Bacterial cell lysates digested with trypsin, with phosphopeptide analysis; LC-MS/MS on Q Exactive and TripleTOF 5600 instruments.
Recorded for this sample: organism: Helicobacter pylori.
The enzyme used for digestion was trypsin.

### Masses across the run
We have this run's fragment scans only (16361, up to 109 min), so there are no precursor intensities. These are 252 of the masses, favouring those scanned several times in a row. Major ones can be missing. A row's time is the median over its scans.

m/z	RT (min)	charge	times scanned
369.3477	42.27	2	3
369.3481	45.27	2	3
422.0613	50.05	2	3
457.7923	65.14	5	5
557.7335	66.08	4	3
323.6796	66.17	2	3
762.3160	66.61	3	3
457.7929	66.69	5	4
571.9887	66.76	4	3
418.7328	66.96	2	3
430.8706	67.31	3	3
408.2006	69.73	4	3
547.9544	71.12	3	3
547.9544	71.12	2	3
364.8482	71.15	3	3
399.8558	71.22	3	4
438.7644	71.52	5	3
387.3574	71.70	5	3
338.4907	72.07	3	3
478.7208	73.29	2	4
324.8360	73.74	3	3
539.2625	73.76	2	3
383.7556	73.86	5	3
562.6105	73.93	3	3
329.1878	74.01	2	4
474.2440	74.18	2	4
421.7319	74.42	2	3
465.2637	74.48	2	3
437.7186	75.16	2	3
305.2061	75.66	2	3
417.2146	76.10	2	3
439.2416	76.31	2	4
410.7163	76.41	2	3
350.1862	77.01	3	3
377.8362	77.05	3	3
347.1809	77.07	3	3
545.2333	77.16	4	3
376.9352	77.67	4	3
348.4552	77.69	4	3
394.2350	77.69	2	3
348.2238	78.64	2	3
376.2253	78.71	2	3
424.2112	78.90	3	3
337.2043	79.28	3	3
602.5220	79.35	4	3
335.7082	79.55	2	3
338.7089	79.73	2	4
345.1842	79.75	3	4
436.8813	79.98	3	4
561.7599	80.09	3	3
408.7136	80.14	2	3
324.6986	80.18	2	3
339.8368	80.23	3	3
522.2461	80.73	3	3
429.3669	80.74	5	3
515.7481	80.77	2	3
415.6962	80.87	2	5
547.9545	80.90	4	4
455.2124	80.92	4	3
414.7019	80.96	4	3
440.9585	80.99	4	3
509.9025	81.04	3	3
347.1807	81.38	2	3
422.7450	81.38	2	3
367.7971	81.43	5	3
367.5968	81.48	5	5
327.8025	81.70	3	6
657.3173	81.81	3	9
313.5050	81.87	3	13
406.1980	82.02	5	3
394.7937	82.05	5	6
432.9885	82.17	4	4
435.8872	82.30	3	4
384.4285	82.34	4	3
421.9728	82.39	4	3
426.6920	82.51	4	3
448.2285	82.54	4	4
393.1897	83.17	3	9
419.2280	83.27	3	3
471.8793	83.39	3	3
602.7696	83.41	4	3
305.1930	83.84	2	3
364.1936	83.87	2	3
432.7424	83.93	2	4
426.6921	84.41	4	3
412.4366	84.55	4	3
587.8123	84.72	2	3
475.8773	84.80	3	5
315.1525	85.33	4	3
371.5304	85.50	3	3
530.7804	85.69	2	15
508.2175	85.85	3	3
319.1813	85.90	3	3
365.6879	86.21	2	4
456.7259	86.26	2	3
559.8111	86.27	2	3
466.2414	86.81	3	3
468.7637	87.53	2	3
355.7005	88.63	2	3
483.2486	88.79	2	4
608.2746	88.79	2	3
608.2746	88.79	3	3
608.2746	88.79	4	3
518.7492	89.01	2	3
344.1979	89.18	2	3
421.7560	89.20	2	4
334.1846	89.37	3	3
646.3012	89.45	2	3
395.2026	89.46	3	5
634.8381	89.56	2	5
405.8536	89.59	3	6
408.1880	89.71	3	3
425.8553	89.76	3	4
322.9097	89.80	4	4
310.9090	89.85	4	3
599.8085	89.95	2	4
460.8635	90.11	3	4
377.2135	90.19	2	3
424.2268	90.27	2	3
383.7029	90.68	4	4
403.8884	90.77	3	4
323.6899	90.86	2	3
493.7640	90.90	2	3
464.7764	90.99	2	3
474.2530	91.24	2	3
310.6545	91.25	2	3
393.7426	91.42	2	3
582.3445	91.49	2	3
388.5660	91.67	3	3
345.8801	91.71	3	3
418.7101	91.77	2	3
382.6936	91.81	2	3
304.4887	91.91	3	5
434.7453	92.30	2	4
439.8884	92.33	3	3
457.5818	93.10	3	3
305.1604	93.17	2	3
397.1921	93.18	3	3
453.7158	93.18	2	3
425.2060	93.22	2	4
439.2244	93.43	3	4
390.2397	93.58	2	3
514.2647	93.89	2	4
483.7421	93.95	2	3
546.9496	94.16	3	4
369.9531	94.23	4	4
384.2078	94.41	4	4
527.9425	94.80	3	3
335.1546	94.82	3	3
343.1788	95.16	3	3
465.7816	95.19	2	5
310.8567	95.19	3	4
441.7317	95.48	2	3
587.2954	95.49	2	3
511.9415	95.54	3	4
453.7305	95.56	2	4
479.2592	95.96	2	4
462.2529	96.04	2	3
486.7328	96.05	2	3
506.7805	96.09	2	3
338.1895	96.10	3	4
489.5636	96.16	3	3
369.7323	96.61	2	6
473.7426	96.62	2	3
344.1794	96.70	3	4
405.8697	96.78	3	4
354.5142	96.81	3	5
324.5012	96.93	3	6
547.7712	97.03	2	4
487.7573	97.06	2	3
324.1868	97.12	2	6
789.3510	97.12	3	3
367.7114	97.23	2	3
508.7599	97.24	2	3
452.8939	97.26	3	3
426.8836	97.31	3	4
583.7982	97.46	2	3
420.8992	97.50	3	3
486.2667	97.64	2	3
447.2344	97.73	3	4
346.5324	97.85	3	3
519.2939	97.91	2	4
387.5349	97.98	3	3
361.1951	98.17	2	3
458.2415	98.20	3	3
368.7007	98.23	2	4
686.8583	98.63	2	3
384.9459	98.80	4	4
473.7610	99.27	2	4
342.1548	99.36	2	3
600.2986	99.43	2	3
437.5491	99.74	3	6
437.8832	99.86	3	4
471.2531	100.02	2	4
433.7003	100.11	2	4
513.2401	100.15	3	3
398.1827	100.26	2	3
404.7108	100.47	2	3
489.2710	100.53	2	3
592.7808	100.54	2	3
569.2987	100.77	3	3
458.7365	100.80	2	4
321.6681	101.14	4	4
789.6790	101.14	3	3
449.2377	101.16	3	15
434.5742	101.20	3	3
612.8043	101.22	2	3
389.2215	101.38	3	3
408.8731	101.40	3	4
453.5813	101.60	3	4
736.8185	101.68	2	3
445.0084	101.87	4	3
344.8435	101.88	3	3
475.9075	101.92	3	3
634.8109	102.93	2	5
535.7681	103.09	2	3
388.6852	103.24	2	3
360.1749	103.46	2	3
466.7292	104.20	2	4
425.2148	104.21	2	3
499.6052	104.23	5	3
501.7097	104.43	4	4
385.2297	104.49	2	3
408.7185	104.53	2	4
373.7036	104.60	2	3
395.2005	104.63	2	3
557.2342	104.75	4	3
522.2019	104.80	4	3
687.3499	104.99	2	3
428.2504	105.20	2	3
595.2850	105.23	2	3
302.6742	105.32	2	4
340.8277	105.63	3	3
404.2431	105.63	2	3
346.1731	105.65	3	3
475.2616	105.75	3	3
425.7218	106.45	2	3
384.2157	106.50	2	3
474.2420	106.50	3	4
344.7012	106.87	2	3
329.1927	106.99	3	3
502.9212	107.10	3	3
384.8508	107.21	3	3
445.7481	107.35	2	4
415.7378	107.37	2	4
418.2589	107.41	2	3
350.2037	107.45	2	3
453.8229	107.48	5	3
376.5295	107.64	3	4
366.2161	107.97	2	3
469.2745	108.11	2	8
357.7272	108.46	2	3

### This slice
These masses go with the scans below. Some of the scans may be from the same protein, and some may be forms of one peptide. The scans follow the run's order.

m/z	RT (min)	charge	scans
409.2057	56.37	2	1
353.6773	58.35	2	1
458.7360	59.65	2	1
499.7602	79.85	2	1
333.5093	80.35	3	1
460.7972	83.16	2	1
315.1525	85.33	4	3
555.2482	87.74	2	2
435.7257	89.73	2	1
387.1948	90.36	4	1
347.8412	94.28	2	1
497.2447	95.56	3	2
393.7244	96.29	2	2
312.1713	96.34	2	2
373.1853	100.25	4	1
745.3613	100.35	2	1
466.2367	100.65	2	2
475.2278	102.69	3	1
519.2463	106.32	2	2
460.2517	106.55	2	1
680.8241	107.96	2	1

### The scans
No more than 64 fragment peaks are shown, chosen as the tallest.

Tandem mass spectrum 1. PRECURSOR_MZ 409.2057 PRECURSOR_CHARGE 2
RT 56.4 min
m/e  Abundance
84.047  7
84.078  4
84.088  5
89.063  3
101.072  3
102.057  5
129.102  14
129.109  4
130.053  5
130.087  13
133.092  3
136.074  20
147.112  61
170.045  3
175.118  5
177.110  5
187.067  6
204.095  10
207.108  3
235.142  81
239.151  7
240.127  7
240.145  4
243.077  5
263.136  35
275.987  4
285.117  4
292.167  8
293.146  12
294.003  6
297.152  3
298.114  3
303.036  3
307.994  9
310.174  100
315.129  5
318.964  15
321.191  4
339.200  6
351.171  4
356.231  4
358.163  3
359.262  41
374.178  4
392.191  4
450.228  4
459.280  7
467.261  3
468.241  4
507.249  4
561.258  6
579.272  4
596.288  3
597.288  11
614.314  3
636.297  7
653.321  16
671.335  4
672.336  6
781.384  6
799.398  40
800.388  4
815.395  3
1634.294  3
Match: QKVEEGQ
Chance of being right: 0.70
Other possibilities: anything else, 0.30
Source protein: a variant or close relative of DNA-binding protein HU (hup, Q9ZL08), if the peptide is right
Explained peaks:
| m/z | ion |
|---|---|
| 653.321 | b6-18 |
| 597.288 | b5-17 |
| 204.095 | y2 |
| 239.151 | b2-18 |
| 561.258 | y5 |
| 339.200 | b3-17 |
| 315.129 | y3-18 |
| 356.231 | b3 |
| 671.335 | b6 |
| 468.241 | b4-17 |
| 467.261 | b4-18 |
| 101.072 | a1 |
| 614.314 | b5 |

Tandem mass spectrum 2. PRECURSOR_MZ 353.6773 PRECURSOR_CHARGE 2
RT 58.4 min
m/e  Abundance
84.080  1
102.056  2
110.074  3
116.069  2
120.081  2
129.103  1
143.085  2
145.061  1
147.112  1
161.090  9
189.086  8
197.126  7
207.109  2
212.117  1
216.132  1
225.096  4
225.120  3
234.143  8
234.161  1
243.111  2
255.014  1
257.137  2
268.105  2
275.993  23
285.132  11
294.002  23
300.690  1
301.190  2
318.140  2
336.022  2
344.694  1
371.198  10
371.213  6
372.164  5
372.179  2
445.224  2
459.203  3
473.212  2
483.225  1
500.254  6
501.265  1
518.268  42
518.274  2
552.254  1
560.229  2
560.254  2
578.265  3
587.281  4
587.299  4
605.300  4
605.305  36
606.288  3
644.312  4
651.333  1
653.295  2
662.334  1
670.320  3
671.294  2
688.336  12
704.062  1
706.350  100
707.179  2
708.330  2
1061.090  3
Match: no peptide assigned

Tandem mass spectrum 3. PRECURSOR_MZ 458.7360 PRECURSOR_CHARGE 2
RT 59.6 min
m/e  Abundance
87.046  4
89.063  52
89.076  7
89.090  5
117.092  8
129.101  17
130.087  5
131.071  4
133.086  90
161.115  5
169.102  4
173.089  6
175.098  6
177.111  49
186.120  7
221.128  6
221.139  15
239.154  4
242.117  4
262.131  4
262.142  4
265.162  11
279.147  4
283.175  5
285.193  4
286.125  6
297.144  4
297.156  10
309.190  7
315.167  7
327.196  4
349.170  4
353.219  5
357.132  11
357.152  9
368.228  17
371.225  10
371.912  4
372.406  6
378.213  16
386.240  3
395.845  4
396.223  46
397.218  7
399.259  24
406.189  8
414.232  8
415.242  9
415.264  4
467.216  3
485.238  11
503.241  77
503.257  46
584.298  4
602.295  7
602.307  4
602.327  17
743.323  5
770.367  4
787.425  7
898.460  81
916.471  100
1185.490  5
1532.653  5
Match: EGKVPGSDK
Chance of being right: 0.99
Other possibilities: nothing close
Source protein: DNA-binding protein HU (hup, Q9ZL08)
Explained peaks:
| m/z | ion |
|---|---|
| 916.471 | parent |
| 503.241 | y5 |
| 396.223 | b4-18 |
| 129.101 | y1-18 |
| 485.238 | y5-18 |
| 297.156 | b3-18 |
| 406.189 | y4 |
| 414.232 | b4 |
| 787.425 | y8 |
| 315.167 | b3 |
| 130.087 | y1-17 |
| 349.170 | y3 |
| 602.307 | y6 |
| 770.367 | b8 |
| 584.298 | y6-18 |
| 262.142 | y2 |
| 285.193 | int. GKV |
| 386.240 | a4 |

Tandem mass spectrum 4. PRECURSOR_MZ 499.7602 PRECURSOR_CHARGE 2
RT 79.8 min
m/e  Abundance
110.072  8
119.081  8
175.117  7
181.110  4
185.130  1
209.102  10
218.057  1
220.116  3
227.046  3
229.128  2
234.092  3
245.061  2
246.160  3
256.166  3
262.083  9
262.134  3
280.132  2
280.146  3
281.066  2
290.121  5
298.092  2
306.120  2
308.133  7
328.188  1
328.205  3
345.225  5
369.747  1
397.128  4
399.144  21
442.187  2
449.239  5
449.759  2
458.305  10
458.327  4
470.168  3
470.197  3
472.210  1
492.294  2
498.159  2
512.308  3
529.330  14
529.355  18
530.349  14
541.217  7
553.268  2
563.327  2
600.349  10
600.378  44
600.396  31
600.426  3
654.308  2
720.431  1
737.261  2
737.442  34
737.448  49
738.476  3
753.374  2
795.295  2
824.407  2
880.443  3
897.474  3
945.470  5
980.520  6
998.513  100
Match: TC(cam)HAAIVAR
Chance of being right: 0.99
Other possibilities: nothing close
Source protein: Phosphoenolpyruvate synthase (ppsA, Q9ZMV4)
Explained peaks:
| m/z | ion |
|---|---|
| 998.513 | parent |
| 600.378 | y6 |
| 737.442 | y7 |
| 399.144 | b3 |
| 529.355 | y5 |
| 458.305 | y4 |
| 262.083 | b2 |
| 110.072 | immonium H |
| 175.117 | y1 |
| 541.217 | b5 |
| 345.225 | y3 |
| 449.239 | y8(2+) |
| 897.474 | y8 |
| 256.166 | int. AAI |
| 880.443 | y8-17 |
| 234.092 | a2 |
| 246.160 | y2 |
| 654.308 | b6 |
| 824.407 | b8 |
| 229.128 | y2-17 |
| 753.374 | b7 |

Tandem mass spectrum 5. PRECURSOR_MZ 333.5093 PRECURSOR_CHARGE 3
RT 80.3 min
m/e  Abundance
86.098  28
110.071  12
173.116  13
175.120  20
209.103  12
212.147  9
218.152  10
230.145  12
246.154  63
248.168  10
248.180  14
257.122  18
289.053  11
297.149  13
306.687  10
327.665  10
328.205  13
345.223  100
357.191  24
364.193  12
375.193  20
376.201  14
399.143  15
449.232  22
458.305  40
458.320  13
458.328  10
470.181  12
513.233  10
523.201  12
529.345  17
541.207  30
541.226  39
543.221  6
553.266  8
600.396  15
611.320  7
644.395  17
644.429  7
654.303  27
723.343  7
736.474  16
Same neutral mass as scan 4, in a different charge state. The peaks in common include that scan's b5, b6, y1, y2, y3, y4, y5 and y8(2+).
Match: TC(cam)HAAIVAR
Chance of being right: 0.99
Other possibilities: nothing close
Source protein: Phosphoenolpyruvate synthase (ppsA, Q9ZMV4)
Explained peaks:
| m/z | ion |
|---|---|
| 345.223 | y3 |
| 246.154 | y2 |
| 458.305 | y4 |
| 541.226 | b5 |
| 86.098 | immonium L/I |
| 654.303 | b6 |
| 449.232 | y8(2+) |
| 175.120 | y1 |
| 529.345 | y5 |
| 399.143 | b3 |
| 173.116 | y3(2+) |
| 110.071 | immonium H |
| 523.201 | b5-18 |
| 209.103 | int. HA |
| 470.181 | b4 |

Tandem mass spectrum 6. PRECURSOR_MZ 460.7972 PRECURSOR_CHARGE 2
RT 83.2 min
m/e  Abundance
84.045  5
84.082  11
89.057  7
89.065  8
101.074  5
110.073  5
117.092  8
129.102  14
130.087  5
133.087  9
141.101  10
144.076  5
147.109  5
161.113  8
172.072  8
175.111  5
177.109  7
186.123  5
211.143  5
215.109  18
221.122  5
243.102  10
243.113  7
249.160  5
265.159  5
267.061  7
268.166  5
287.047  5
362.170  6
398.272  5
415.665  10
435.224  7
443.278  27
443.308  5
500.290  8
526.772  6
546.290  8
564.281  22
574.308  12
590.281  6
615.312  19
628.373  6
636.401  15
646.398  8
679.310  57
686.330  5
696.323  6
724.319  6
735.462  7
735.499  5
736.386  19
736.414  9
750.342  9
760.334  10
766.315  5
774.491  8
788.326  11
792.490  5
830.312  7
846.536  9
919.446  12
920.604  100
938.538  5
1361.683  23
Match: (cam)-KVITFKK
Chance of being right: 0.20
Other possibilities: K(cam)VITFKK, 0.20; anything else, 0.60
Localization is not certain.
Source protein: Large ribosomal subunit protein bL21 (rplU, P56046), if the peptide is right
Explained peaks (first sequence):
| m/z | ion |
|---|---|
| 636.401 | y5 |
| 129.102 | y1-18 |
| 646.398 | b5 |
| 774.491 | b6 |
| 735.462 | y6 |
| 628.373 | b5-18 |
| 398.272 | b3 |
| 186.123 | b1 |
| 130.087 | y1-17 |
| 147.109 | y1 |
| 268.166 | b2-17 |

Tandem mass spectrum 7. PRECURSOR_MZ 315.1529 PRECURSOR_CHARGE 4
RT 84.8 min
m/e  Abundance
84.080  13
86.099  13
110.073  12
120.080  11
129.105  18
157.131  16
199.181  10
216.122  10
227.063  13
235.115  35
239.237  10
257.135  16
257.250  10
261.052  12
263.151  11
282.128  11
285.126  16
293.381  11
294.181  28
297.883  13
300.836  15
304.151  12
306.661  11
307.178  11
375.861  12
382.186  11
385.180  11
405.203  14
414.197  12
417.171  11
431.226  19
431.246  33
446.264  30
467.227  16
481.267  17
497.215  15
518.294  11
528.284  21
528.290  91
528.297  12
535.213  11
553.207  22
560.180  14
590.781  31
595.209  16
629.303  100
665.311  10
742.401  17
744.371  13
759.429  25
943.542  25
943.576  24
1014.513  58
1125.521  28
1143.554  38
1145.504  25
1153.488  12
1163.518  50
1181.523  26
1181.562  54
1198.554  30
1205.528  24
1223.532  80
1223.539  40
Match: NENRDTPHFK
Chance of being right: 0.99
Other possibilities: nothing close
Source protein: TolC family protein (AM496_06450, A0ABD4B4D6)
Explained peaks:
| m/z | ion |
|---|---|
| 629.303 | parent(2+) |
| 528.290 | y4 |
| 1014.513 | y8 |
| 1143.554 | y9 |
| 431.246 | y3 |
| 294.181 | y2 |
| 497.215 | b4-17 |
| 744.371 | y6 |
| 84.080 | immonium K-17 |
| 227.063 | b2-17 |
| 110.073 | immonium H |
| 306.661 | y5-17(2+) |
| 382.186 | int. PHF |
| 120.080 | immonium F |
| 216.122 | y3(2+) |

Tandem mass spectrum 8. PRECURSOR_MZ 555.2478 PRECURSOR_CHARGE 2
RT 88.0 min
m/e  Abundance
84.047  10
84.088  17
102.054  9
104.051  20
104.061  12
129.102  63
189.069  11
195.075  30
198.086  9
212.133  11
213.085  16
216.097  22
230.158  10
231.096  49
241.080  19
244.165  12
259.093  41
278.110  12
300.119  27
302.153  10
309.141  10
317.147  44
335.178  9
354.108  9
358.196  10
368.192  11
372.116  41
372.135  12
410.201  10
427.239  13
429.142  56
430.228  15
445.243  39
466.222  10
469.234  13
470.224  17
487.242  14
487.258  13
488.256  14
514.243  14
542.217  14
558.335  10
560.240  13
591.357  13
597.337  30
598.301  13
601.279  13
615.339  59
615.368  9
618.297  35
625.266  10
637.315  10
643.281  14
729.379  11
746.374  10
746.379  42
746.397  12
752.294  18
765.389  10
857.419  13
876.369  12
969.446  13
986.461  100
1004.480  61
Match: EEMGLTNM(cam)K
Chance of being right: 0.35
Other possibilities: anything else, 0.65
Source protein: Phosphoenolpyruvate synthase (ppsA, Q9ZMV4), if the peptide is right
Explained peaks:
| m/z | ion |
|---|---|
| 129.102 | y1-18 |
| 429.142 | b4-18 |
| 231.096 | a2 |
| 259.093 | b2 |
| 372.116 | b3-18 |
| 104.051 | immonium M |
| 241.080 | b2-18 |
| 643.281 | b6-18 |
| 542.217 | b5-18 |
| 560.240 | b5 |
| 302.153 | int. MGL |
| 335.178 | y2 |
| 102.054 | a1 |

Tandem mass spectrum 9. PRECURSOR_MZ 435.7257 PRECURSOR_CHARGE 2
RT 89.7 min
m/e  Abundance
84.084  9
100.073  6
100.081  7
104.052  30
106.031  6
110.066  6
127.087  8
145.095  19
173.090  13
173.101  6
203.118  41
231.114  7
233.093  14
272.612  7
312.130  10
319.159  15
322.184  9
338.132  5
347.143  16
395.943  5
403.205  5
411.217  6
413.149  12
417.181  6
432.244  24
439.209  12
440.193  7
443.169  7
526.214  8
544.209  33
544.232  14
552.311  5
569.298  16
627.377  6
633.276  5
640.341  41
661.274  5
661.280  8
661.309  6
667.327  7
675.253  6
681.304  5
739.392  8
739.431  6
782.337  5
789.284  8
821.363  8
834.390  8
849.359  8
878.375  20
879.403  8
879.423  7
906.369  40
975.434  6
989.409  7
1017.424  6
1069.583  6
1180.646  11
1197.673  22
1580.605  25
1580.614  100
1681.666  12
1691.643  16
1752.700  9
Match: MVAHLN(deam)GK
Chance of being right: 0.65
Other possibilities: anything else, 0.35
Source protein: Glutamine synthetase (glnA, P94845), if the peptide is right
Explained peaks:
| m/z | ion |
|---|---|
| 640.341 | y6 |
| 203.118 | a2 |
| 104.052 | immonium M |
| 432.244 | y4 |
| 569.298 | y5 |
| 319.159 | y3 |
| 439.209 | b4 |
| 322.184 | int. AHL |
| 739.392 | y7 |
| 231.114 | b2 |
| 667.327 | b6 |
| 411.217 | a4 |

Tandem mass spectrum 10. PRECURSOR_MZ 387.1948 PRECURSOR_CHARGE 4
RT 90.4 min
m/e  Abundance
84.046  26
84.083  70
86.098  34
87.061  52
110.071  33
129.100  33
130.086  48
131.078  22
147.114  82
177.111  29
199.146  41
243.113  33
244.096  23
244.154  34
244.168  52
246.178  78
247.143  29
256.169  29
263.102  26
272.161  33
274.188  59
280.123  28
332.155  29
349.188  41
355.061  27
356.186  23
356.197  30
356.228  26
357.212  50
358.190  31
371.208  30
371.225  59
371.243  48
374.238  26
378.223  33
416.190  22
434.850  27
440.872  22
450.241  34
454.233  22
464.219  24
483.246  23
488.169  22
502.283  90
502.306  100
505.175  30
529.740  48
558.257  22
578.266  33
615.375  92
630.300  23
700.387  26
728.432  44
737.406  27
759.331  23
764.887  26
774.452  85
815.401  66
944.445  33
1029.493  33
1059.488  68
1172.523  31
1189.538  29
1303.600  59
Match: (cam)-KYTIHDENNQVK
Chance of being right: 0.70
Other possibilities: anything else, 0.30
Source protein: Small ribosomal subunit protein uS17 (rpsQ, P66449), if the peptide is right
Explained peaks:
| m/z | ion |
|---|---|
| 147.114 | y1 |
| 246.178 | y2 |
| 815.401 | b6 |
| 357.212 | y3-17 |
| 130.086 | y1-17 |
| 529.740 | b8(2+) |
| 349.188 | b2 |
| 450.241 | b3 |
| 86.098 | immonium L/I |
| 944.445 | b7 |
| 578.266 | b9-17(2+) |
| 110.071 | immonium H |
| 1172.523 | b9 |
| 332.155 | b2-17 |
| 356.228 | y3-18 |
| 374.238 | y3 |
| 700.387 | b5 |
| 464.219 | b7-17(2+) |

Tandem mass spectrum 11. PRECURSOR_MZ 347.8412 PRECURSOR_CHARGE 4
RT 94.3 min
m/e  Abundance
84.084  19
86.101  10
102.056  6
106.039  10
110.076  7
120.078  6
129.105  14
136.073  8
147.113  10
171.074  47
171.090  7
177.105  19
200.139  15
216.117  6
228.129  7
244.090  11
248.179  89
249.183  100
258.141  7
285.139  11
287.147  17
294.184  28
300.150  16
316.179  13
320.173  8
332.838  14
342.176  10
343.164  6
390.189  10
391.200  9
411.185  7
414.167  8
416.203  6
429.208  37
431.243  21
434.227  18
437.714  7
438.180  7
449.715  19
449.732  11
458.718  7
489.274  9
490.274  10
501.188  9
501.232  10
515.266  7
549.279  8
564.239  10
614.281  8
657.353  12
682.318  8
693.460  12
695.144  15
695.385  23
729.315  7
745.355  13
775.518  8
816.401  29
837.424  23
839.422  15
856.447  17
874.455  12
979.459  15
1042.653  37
Match: no reliable match

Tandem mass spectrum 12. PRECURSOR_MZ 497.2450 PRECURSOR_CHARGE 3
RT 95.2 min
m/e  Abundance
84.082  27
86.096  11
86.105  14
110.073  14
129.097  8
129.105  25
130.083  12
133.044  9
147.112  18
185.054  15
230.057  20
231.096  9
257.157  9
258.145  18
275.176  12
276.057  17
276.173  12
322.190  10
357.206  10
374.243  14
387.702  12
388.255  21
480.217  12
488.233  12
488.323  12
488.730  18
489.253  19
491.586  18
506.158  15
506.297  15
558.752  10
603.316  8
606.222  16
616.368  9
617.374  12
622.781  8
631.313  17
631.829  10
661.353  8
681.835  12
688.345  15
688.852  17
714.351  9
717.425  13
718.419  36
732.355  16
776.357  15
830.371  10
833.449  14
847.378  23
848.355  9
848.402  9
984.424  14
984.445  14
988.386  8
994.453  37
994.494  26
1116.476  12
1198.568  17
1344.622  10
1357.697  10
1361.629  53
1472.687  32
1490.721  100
Match: KYTIHDENN(deam)QVK
Chance of being right: 0.75
Other possibilities: KYTIHDEN(deam)NQVK, 0.20
Localization is not certain.
Source protein: Small ribosomal subunit protein uS17 (rpsQ, P66449)
Explained peaks (first sequence):
| m/z | ion |
|---|---|
| 1361.629 | y11 |
| 84.082 | immonium K-17 |
| 847.378 | y7 |
| 147.112 | y1 |
| 1198.568 | y10 |
| 732.355 | y6 |
| 506.297 | b4 |
| 374.243 | y3 |
| 984.445 | y8 |
| 110.073 | immonium H |
| 1116.476 | b9 |
| 86.096 | immonium L/I |
| 357.206 | y3-17 |
| 558.752 | b9(2+) |
| 1344.622 | y11-17 |
| 714.351 | y6-18 |
| 603.316 | y5 |
| 622.781 | b10(2+) |

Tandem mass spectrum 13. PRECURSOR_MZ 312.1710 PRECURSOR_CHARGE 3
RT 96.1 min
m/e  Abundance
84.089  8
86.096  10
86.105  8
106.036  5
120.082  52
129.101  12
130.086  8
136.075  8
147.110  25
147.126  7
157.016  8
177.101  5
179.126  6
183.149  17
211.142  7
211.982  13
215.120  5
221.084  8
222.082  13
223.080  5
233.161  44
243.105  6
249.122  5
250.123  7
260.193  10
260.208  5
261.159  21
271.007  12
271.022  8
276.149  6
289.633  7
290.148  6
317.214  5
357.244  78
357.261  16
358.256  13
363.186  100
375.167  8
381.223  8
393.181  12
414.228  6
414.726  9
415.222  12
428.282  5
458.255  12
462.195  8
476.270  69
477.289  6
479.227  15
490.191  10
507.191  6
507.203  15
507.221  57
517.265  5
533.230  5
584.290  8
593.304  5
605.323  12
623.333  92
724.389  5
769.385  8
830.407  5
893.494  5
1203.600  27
Match: YTQNAPIK
Chance of being right: 0.90
Other possibilities: nothing close
Source protein: Protein translocase subunit SecF (secF, Q9ZJ65)
Explained peaks:
| m/z | ion |
|---|---|
| 357.244 | y3 |
| 507.221 | b4 |
| 147.110 | y1 |
| 129.101 | y1-18 |
| 86.096 | immonium L/I |
| 260.193 | y2 |
| 490.191 | b4-17 |
| 130.086 | y1-17 |
| 136.075 | immonium Y |
| 375.167 | b3-18 |
| 179.126 | y3(2+) |
| 428.282 | y4 |

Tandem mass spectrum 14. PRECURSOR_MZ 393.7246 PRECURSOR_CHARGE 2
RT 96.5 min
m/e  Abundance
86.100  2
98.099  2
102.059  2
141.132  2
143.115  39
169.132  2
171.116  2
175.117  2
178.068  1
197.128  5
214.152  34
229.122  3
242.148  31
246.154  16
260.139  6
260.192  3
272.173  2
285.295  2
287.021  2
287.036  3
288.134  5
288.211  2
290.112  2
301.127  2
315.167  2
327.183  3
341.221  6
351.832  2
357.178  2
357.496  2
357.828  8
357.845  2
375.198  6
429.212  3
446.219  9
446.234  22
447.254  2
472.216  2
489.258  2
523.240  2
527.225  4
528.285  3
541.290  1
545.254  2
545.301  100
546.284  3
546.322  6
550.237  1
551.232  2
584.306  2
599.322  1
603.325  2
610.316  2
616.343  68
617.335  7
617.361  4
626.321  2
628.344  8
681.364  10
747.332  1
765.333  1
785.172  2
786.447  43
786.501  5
Match: (cam)-IAVAEAR
Chance of being right: 0.85
Other possibilities: anything else, 0.15
Source protein: Small ribosomal subunit protein uS2 (rpsB, P56009)
Explained peaks:
| m/z | ion |
|---|---|
| 545.301 | y5 |
| 616.343 | y6 |
| 786.447 | parent |
| 214.152 | a2 |
| 242.148 | b2 |
| 446.234 | y4 |
| 246.154 | y2 |
| 375.198 | y3 |
| 341.221 | b3 |
| 528.285 | y5-17 |
| 429.212 | y4-17 |
| 175.117 | y1 |
| 171.116 | b1 |
| 599.322 | y6-17 |
| 541.290 | b5 |

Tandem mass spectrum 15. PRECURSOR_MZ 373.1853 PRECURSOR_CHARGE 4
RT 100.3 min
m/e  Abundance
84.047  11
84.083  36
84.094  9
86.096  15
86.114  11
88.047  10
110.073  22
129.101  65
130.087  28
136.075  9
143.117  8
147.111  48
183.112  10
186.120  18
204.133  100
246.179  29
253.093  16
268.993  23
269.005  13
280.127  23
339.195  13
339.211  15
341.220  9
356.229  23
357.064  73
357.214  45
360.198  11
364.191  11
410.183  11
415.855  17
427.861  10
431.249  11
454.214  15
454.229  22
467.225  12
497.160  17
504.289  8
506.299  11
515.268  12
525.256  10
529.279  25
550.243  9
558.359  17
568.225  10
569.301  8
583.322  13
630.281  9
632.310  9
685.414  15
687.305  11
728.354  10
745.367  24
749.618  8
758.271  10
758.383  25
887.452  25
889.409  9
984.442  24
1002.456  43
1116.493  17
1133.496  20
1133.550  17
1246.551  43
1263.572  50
Match: KYTIHDEN(deam)NQVK
Chance of being right: 0.55
Other possibilities: KYTIHDENN(deam)QVK, 0.40
Localization is not certain.
Source protein: Small ribosomal subunit protein uS17 (rpsQ, P66449)
Explained peaks (first sequence):
| m/z | ion |
|---|---|
| 129.101 | y1-18 |
| 147.111 | y1 |
| 357.214 | y3-17 |
| 1002.456 | b8 |
| 246.179 | y2 |
| 130.087 | y1-17 |
| 758.383 | b6 |
| 745.367 | parent(2+) |
| 984.442 | y8 |
| 356.229 | y3-18 |
| 110.073 | immonium H |
| 1116.493 | b9 |
| 497.160 | int. HDEN(deam) |
| 86.096 | immonium L/I |
| 467.225 | int. TIHD |
| 506.299 | b4 |
| 136.075 | immonium Y |
| 550.243 | b9-17(2+) |

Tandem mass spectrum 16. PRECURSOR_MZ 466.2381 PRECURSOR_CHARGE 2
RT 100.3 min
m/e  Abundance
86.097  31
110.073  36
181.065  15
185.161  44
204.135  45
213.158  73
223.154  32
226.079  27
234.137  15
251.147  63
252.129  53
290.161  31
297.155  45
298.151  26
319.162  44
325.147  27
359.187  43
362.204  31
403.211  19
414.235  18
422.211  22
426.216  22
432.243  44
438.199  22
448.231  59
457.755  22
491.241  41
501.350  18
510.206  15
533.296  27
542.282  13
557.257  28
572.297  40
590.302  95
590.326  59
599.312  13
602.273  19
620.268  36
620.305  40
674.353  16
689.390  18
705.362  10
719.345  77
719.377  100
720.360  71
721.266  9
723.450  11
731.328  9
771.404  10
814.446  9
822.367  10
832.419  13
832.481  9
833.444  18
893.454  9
Match: no reliable match

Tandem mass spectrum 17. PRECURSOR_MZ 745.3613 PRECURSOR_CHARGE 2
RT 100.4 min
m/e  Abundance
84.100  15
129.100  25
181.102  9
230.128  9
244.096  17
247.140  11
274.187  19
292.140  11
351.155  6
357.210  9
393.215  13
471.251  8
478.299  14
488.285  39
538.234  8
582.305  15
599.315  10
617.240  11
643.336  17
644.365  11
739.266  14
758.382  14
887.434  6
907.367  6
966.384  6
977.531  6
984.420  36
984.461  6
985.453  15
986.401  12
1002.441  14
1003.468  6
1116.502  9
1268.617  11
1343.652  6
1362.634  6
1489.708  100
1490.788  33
Match: KYTIHDEN(deam)NQVK
Chance of being right: 0.98
Other possibilities: nothing close
Source protein: Small ribosomal subunit protein uS17 (rpsQ, P66449)
Explained peaks:
| m/z | ion |
|---|---|
| 488.285 | y4 |
| 984.420 | y8 |
| 758.382 | b6 |
| 1002.441 | b8 |
| 393.215 | b3 |
| 1116.502 | b9 |
| 357.210 | y3-17 |
| 471.251 | y4-17 |
| 984.461 | b8-18 |
| 887.434 | b7 |

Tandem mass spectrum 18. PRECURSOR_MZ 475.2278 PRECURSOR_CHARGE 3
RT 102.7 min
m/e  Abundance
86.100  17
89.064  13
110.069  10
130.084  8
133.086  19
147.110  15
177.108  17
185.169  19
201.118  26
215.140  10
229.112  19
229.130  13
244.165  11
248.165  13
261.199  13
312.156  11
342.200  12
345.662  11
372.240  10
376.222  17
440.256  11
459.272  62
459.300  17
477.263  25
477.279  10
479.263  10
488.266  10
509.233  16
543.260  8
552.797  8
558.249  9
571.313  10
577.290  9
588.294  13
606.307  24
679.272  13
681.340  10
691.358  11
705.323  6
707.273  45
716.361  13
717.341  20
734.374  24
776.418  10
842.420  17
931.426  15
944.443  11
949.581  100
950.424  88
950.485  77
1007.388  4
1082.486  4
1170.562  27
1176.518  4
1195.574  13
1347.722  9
Match: VELSNM(ox)QETQTK
Chance of being right: 0.99
Other possibilities: nothing close
Source protein: Phosphoenolpyruvate synthase (ppsA, Q9ZMV4)
Explained peaks:
| m/z | ion |
|---|---|
| 477.263 | y4 |
| 734.374 | y6 |
| 606.307 | y5 |
| 717.341 | y6-17 |
| 376.222 | y3 |
| 147.110 | y1 |
| 588.294 | y5-18 |
| 248.165 | y2 |
| 716.361 | y6-18 |
| 1195.574 | y10 |
| 342.200 | b3 |
| 130.084 | y1-17 |
| 1082.486 | y9 |
| 1176.518 | b10 |

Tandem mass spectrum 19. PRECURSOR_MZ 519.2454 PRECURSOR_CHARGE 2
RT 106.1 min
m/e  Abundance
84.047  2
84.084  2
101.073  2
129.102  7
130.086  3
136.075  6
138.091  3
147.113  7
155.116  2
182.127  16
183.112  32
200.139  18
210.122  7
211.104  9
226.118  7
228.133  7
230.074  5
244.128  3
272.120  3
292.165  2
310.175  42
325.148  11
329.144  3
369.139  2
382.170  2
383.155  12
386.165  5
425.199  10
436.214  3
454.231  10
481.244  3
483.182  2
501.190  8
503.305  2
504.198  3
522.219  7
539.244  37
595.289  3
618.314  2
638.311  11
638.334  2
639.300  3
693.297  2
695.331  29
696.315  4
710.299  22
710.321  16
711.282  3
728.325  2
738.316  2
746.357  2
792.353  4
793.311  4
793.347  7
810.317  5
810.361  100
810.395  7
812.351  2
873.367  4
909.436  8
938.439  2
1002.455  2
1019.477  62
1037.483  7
Match: QVN(deam)GVNDYK
Chance of being right: 0.99
Other possibilities: nothing close
Source protein: Flagellin B (flaB, Q9ZMV8)
Explained peaks:
| m/z | ion |
|---|---|
| 810.361 | y7 |
| 310.175 | y2 |
| 539.244 | y4 |
| 695.331 | y6 |
| 200.139 | a2 |
| 383.155 | b4-17 |
| 325.148 | b3-18 |
| 638.311 | y5 |
| 425.199 | y3 |
| 211.104 | b2-17 |
| 909.436 | y8 |
| 793.347 | y7-17 |
| 129.102 | y1-18 |
| 228.133 | b2 |
| 522.219 | y4-17 |
| 210.122 | b2-18 |
| 147.113 | y1 |
| 1037.483 | parent |
| 136.075 | immonium Y |
| 230.074 | int. ND |
| 386.165 | int. N(deam)GVN |
| 792.353 | y7-18 |
| 873.367 | b8-18 |
| 130.086 | y1-17 |
| 481.244 | b5-18 |
| 711.282 | b7-17 |
| 329.144 | int. VND |
| 595.289 | b6-18 |
| 292.165 | y2-18 |
| 728.325 | b7 |
| 382.170 | b4-18 |
| 101.073 | a1 |

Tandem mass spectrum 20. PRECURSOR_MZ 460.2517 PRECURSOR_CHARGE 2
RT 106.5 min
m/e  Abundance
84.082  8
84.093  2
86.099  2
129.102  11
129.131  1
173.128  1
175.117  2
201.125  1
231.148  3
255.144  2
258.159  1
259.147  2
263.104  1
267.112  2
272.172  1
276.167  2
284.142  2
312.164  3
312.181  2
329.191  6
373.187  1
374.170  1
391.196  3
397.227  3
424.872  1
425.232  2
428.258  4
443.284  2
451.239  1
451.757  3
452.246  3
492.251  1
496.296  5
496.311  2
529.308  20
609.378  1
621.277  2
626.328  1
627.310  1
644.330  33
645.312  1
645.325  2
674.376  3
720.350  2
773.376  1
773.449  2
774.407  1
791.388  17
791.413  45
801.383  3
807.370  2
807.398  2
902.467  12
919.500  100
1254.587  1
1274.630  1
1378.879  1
Match: KFDTVGPR
Chance of being right: 0.99
Other possibilities: nothing close
Source protein: Protein translocase subunit SecF (secF, Q9ZJ65)
Explained peaks:
| m/z | ion |
|---|---|
| 919.500 | parent |
| 791.413 | y7 |
| 644.330 | y6 |
| 529.308 | y5 |
| 329.191 | y3 |
| 428.258 | y4 |
| 312.164 | y3-17 |
| 391.196 | b3 |
| 255.144 | y2-17 |
| 175.117 | y1 |
| 276.167 | b2 |
| 259.147 | b2-17 |
| 492.251 | b4 |
| 258.159 | b2-18 |
| 374.170 | b3-17 |
| 627.310 | y6-17 |
| 626.328 | y6-18 |
| 272.172 | y2 |
| 451.239 | parent-18(2+) |
| 773.376 | y7-18 |
| 373.187 | b3-18 |

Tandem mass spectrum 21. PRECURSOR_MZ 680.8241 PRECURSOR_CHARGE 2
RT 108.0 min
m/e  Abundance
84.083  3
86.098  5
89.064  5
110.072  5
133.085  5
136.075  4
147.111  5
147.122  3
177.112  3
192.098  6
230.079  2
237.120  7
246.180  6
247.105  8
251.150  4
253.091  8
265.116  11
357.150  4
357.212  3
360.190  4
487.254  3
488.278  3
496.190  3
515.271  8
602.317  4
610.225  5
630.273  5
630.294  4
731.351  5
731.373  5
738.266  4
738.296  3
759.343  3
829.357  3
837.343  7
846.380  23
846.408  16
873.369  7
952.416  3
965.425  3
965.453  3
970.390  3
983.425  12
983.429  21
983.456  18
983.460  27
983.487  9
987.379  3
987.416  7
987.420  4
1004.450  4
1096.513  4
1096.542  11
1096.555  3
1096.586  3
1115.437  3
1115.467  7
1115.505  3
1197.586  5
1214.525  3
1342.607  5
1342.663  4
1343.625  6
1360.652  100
Against scan 17, the neutral mass is about 129.07 Da lighter. The peaks in common include that scan's y4. Moved by the same mass: that scan's b8 to 873.369 (b7 here), b9 to 987.416 (b8 here).
Match: YTIHDENNQVK
Chance of being right: 0.98
Other possibilities: nothing close
Source protein: Small ribosomal subunit protein uS17 (rpsQ, P66449)
Explained peaks:
| m/z | ion |
|---|---|
| 1360.652 | parent |
| 983.456 | y8 |
| 846.408 | y7 |
| 1096.542 | y9 |
| 265.116 | b2 |
| 247.105 | b2-18 |
| 515.271 | b4 |
| 873.369 | b7 |
| 987.416 | b8 |
| 237.120 | a2 |
| 1115.467 | b9 |
| 246.180 | y2 |
| 110.072 | immonium H |
| 731.373 | y6 |
| 86.098 | immonium L/I |
| 147.111 | y1 |
| 1197.586 | y10 |
| 136.075 | immonium Y |
| 360.190 | b3-18 |
| 602.317 | y5 |
| 630.294 | b5 |
| 357.150 | int. NNQ |
| 829.357 | y7-17 |
| 1214.525 | b10 |
| 965.453 | y8-18 |
| 970.390 | b8-17 |
| 488.278 | y4 |
| 759.343 | b6 |
| 357.212 | y3-17 |

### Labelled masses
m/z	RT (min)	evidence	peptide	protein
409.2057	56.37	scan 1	QKVEEGQ (uncertain)	a variant or close relative of hup, if the peptide is right
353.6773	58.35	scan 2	unknown	-
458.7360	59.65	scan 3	EGKVPGSDK	hup
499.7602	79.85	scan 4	TC(cam)HAAIVAR	ppsA
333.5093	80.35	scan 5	TC(cam)HAAIVAR	ppsA
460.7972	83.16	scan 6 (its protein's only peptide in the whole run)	(cam)-KVITFKK (only a guess)	rplU, if the peptide is right (rests on one peptide)
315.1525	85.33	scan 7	NENRDTPHFK	TolC family protein (A0ABD4B4D6)
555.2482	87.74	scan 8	EEMGLTNM(cam)K (only a guess)	ppsA, if the peptide is right
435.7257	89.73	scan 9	MVAHLN(deam)GK (uncertain)	glnA, if the peptide is right
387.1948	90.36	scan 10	(cam)-KYTIHDENNQVK (uncertain)	rpsQ, if the peptide is right
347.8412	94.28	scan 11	unknown	-
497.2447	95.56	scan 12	KYTIHDENN(deam)QVK (site uncertain)	rpsQ
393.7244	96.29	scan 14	(cam)-IAVAEAR	rpsB
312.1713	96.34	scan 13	YTQNAPIK	secF
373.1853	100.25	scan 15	KYTIHDEN(deam)NQVK (site uncertain)	rpsQ
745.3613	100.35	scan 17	KYTIHDEN(deam)NQVK	rpsQ
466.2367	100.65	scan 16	unknown	-
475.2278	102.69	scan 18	VELSNM(ox)QETQTK	ppsA
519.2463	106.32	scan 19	QVN(deam)GVNDYK	flaB
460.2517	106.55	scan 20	KFDTVGPR	secF
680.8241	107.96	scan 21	YTIHDENNQVK	rpsQ

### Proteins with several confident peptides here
- Scans 4, 5 and 18: 2 peptides of Phosphoenolpyruvate synthase (ppsA, Q9ZMV4). These scans cover residues 428-436 and 483-494 of its 812 residues. Scan 8 may belong here too.
- Scans 12, 15, 17 and 21: 2 peptides of Small ribosomal subunit protein uS17 (rpsQ, P66449). These scans cover residues 46-57 of its 86 residues. Scan 10 may belong here too.
- Scans 13 and 20: 2 peptides of Protein translocase subunit SecF (secF, Q9ZJ65). These scans cover residues 55-62 and 121-128 of its 323 residues.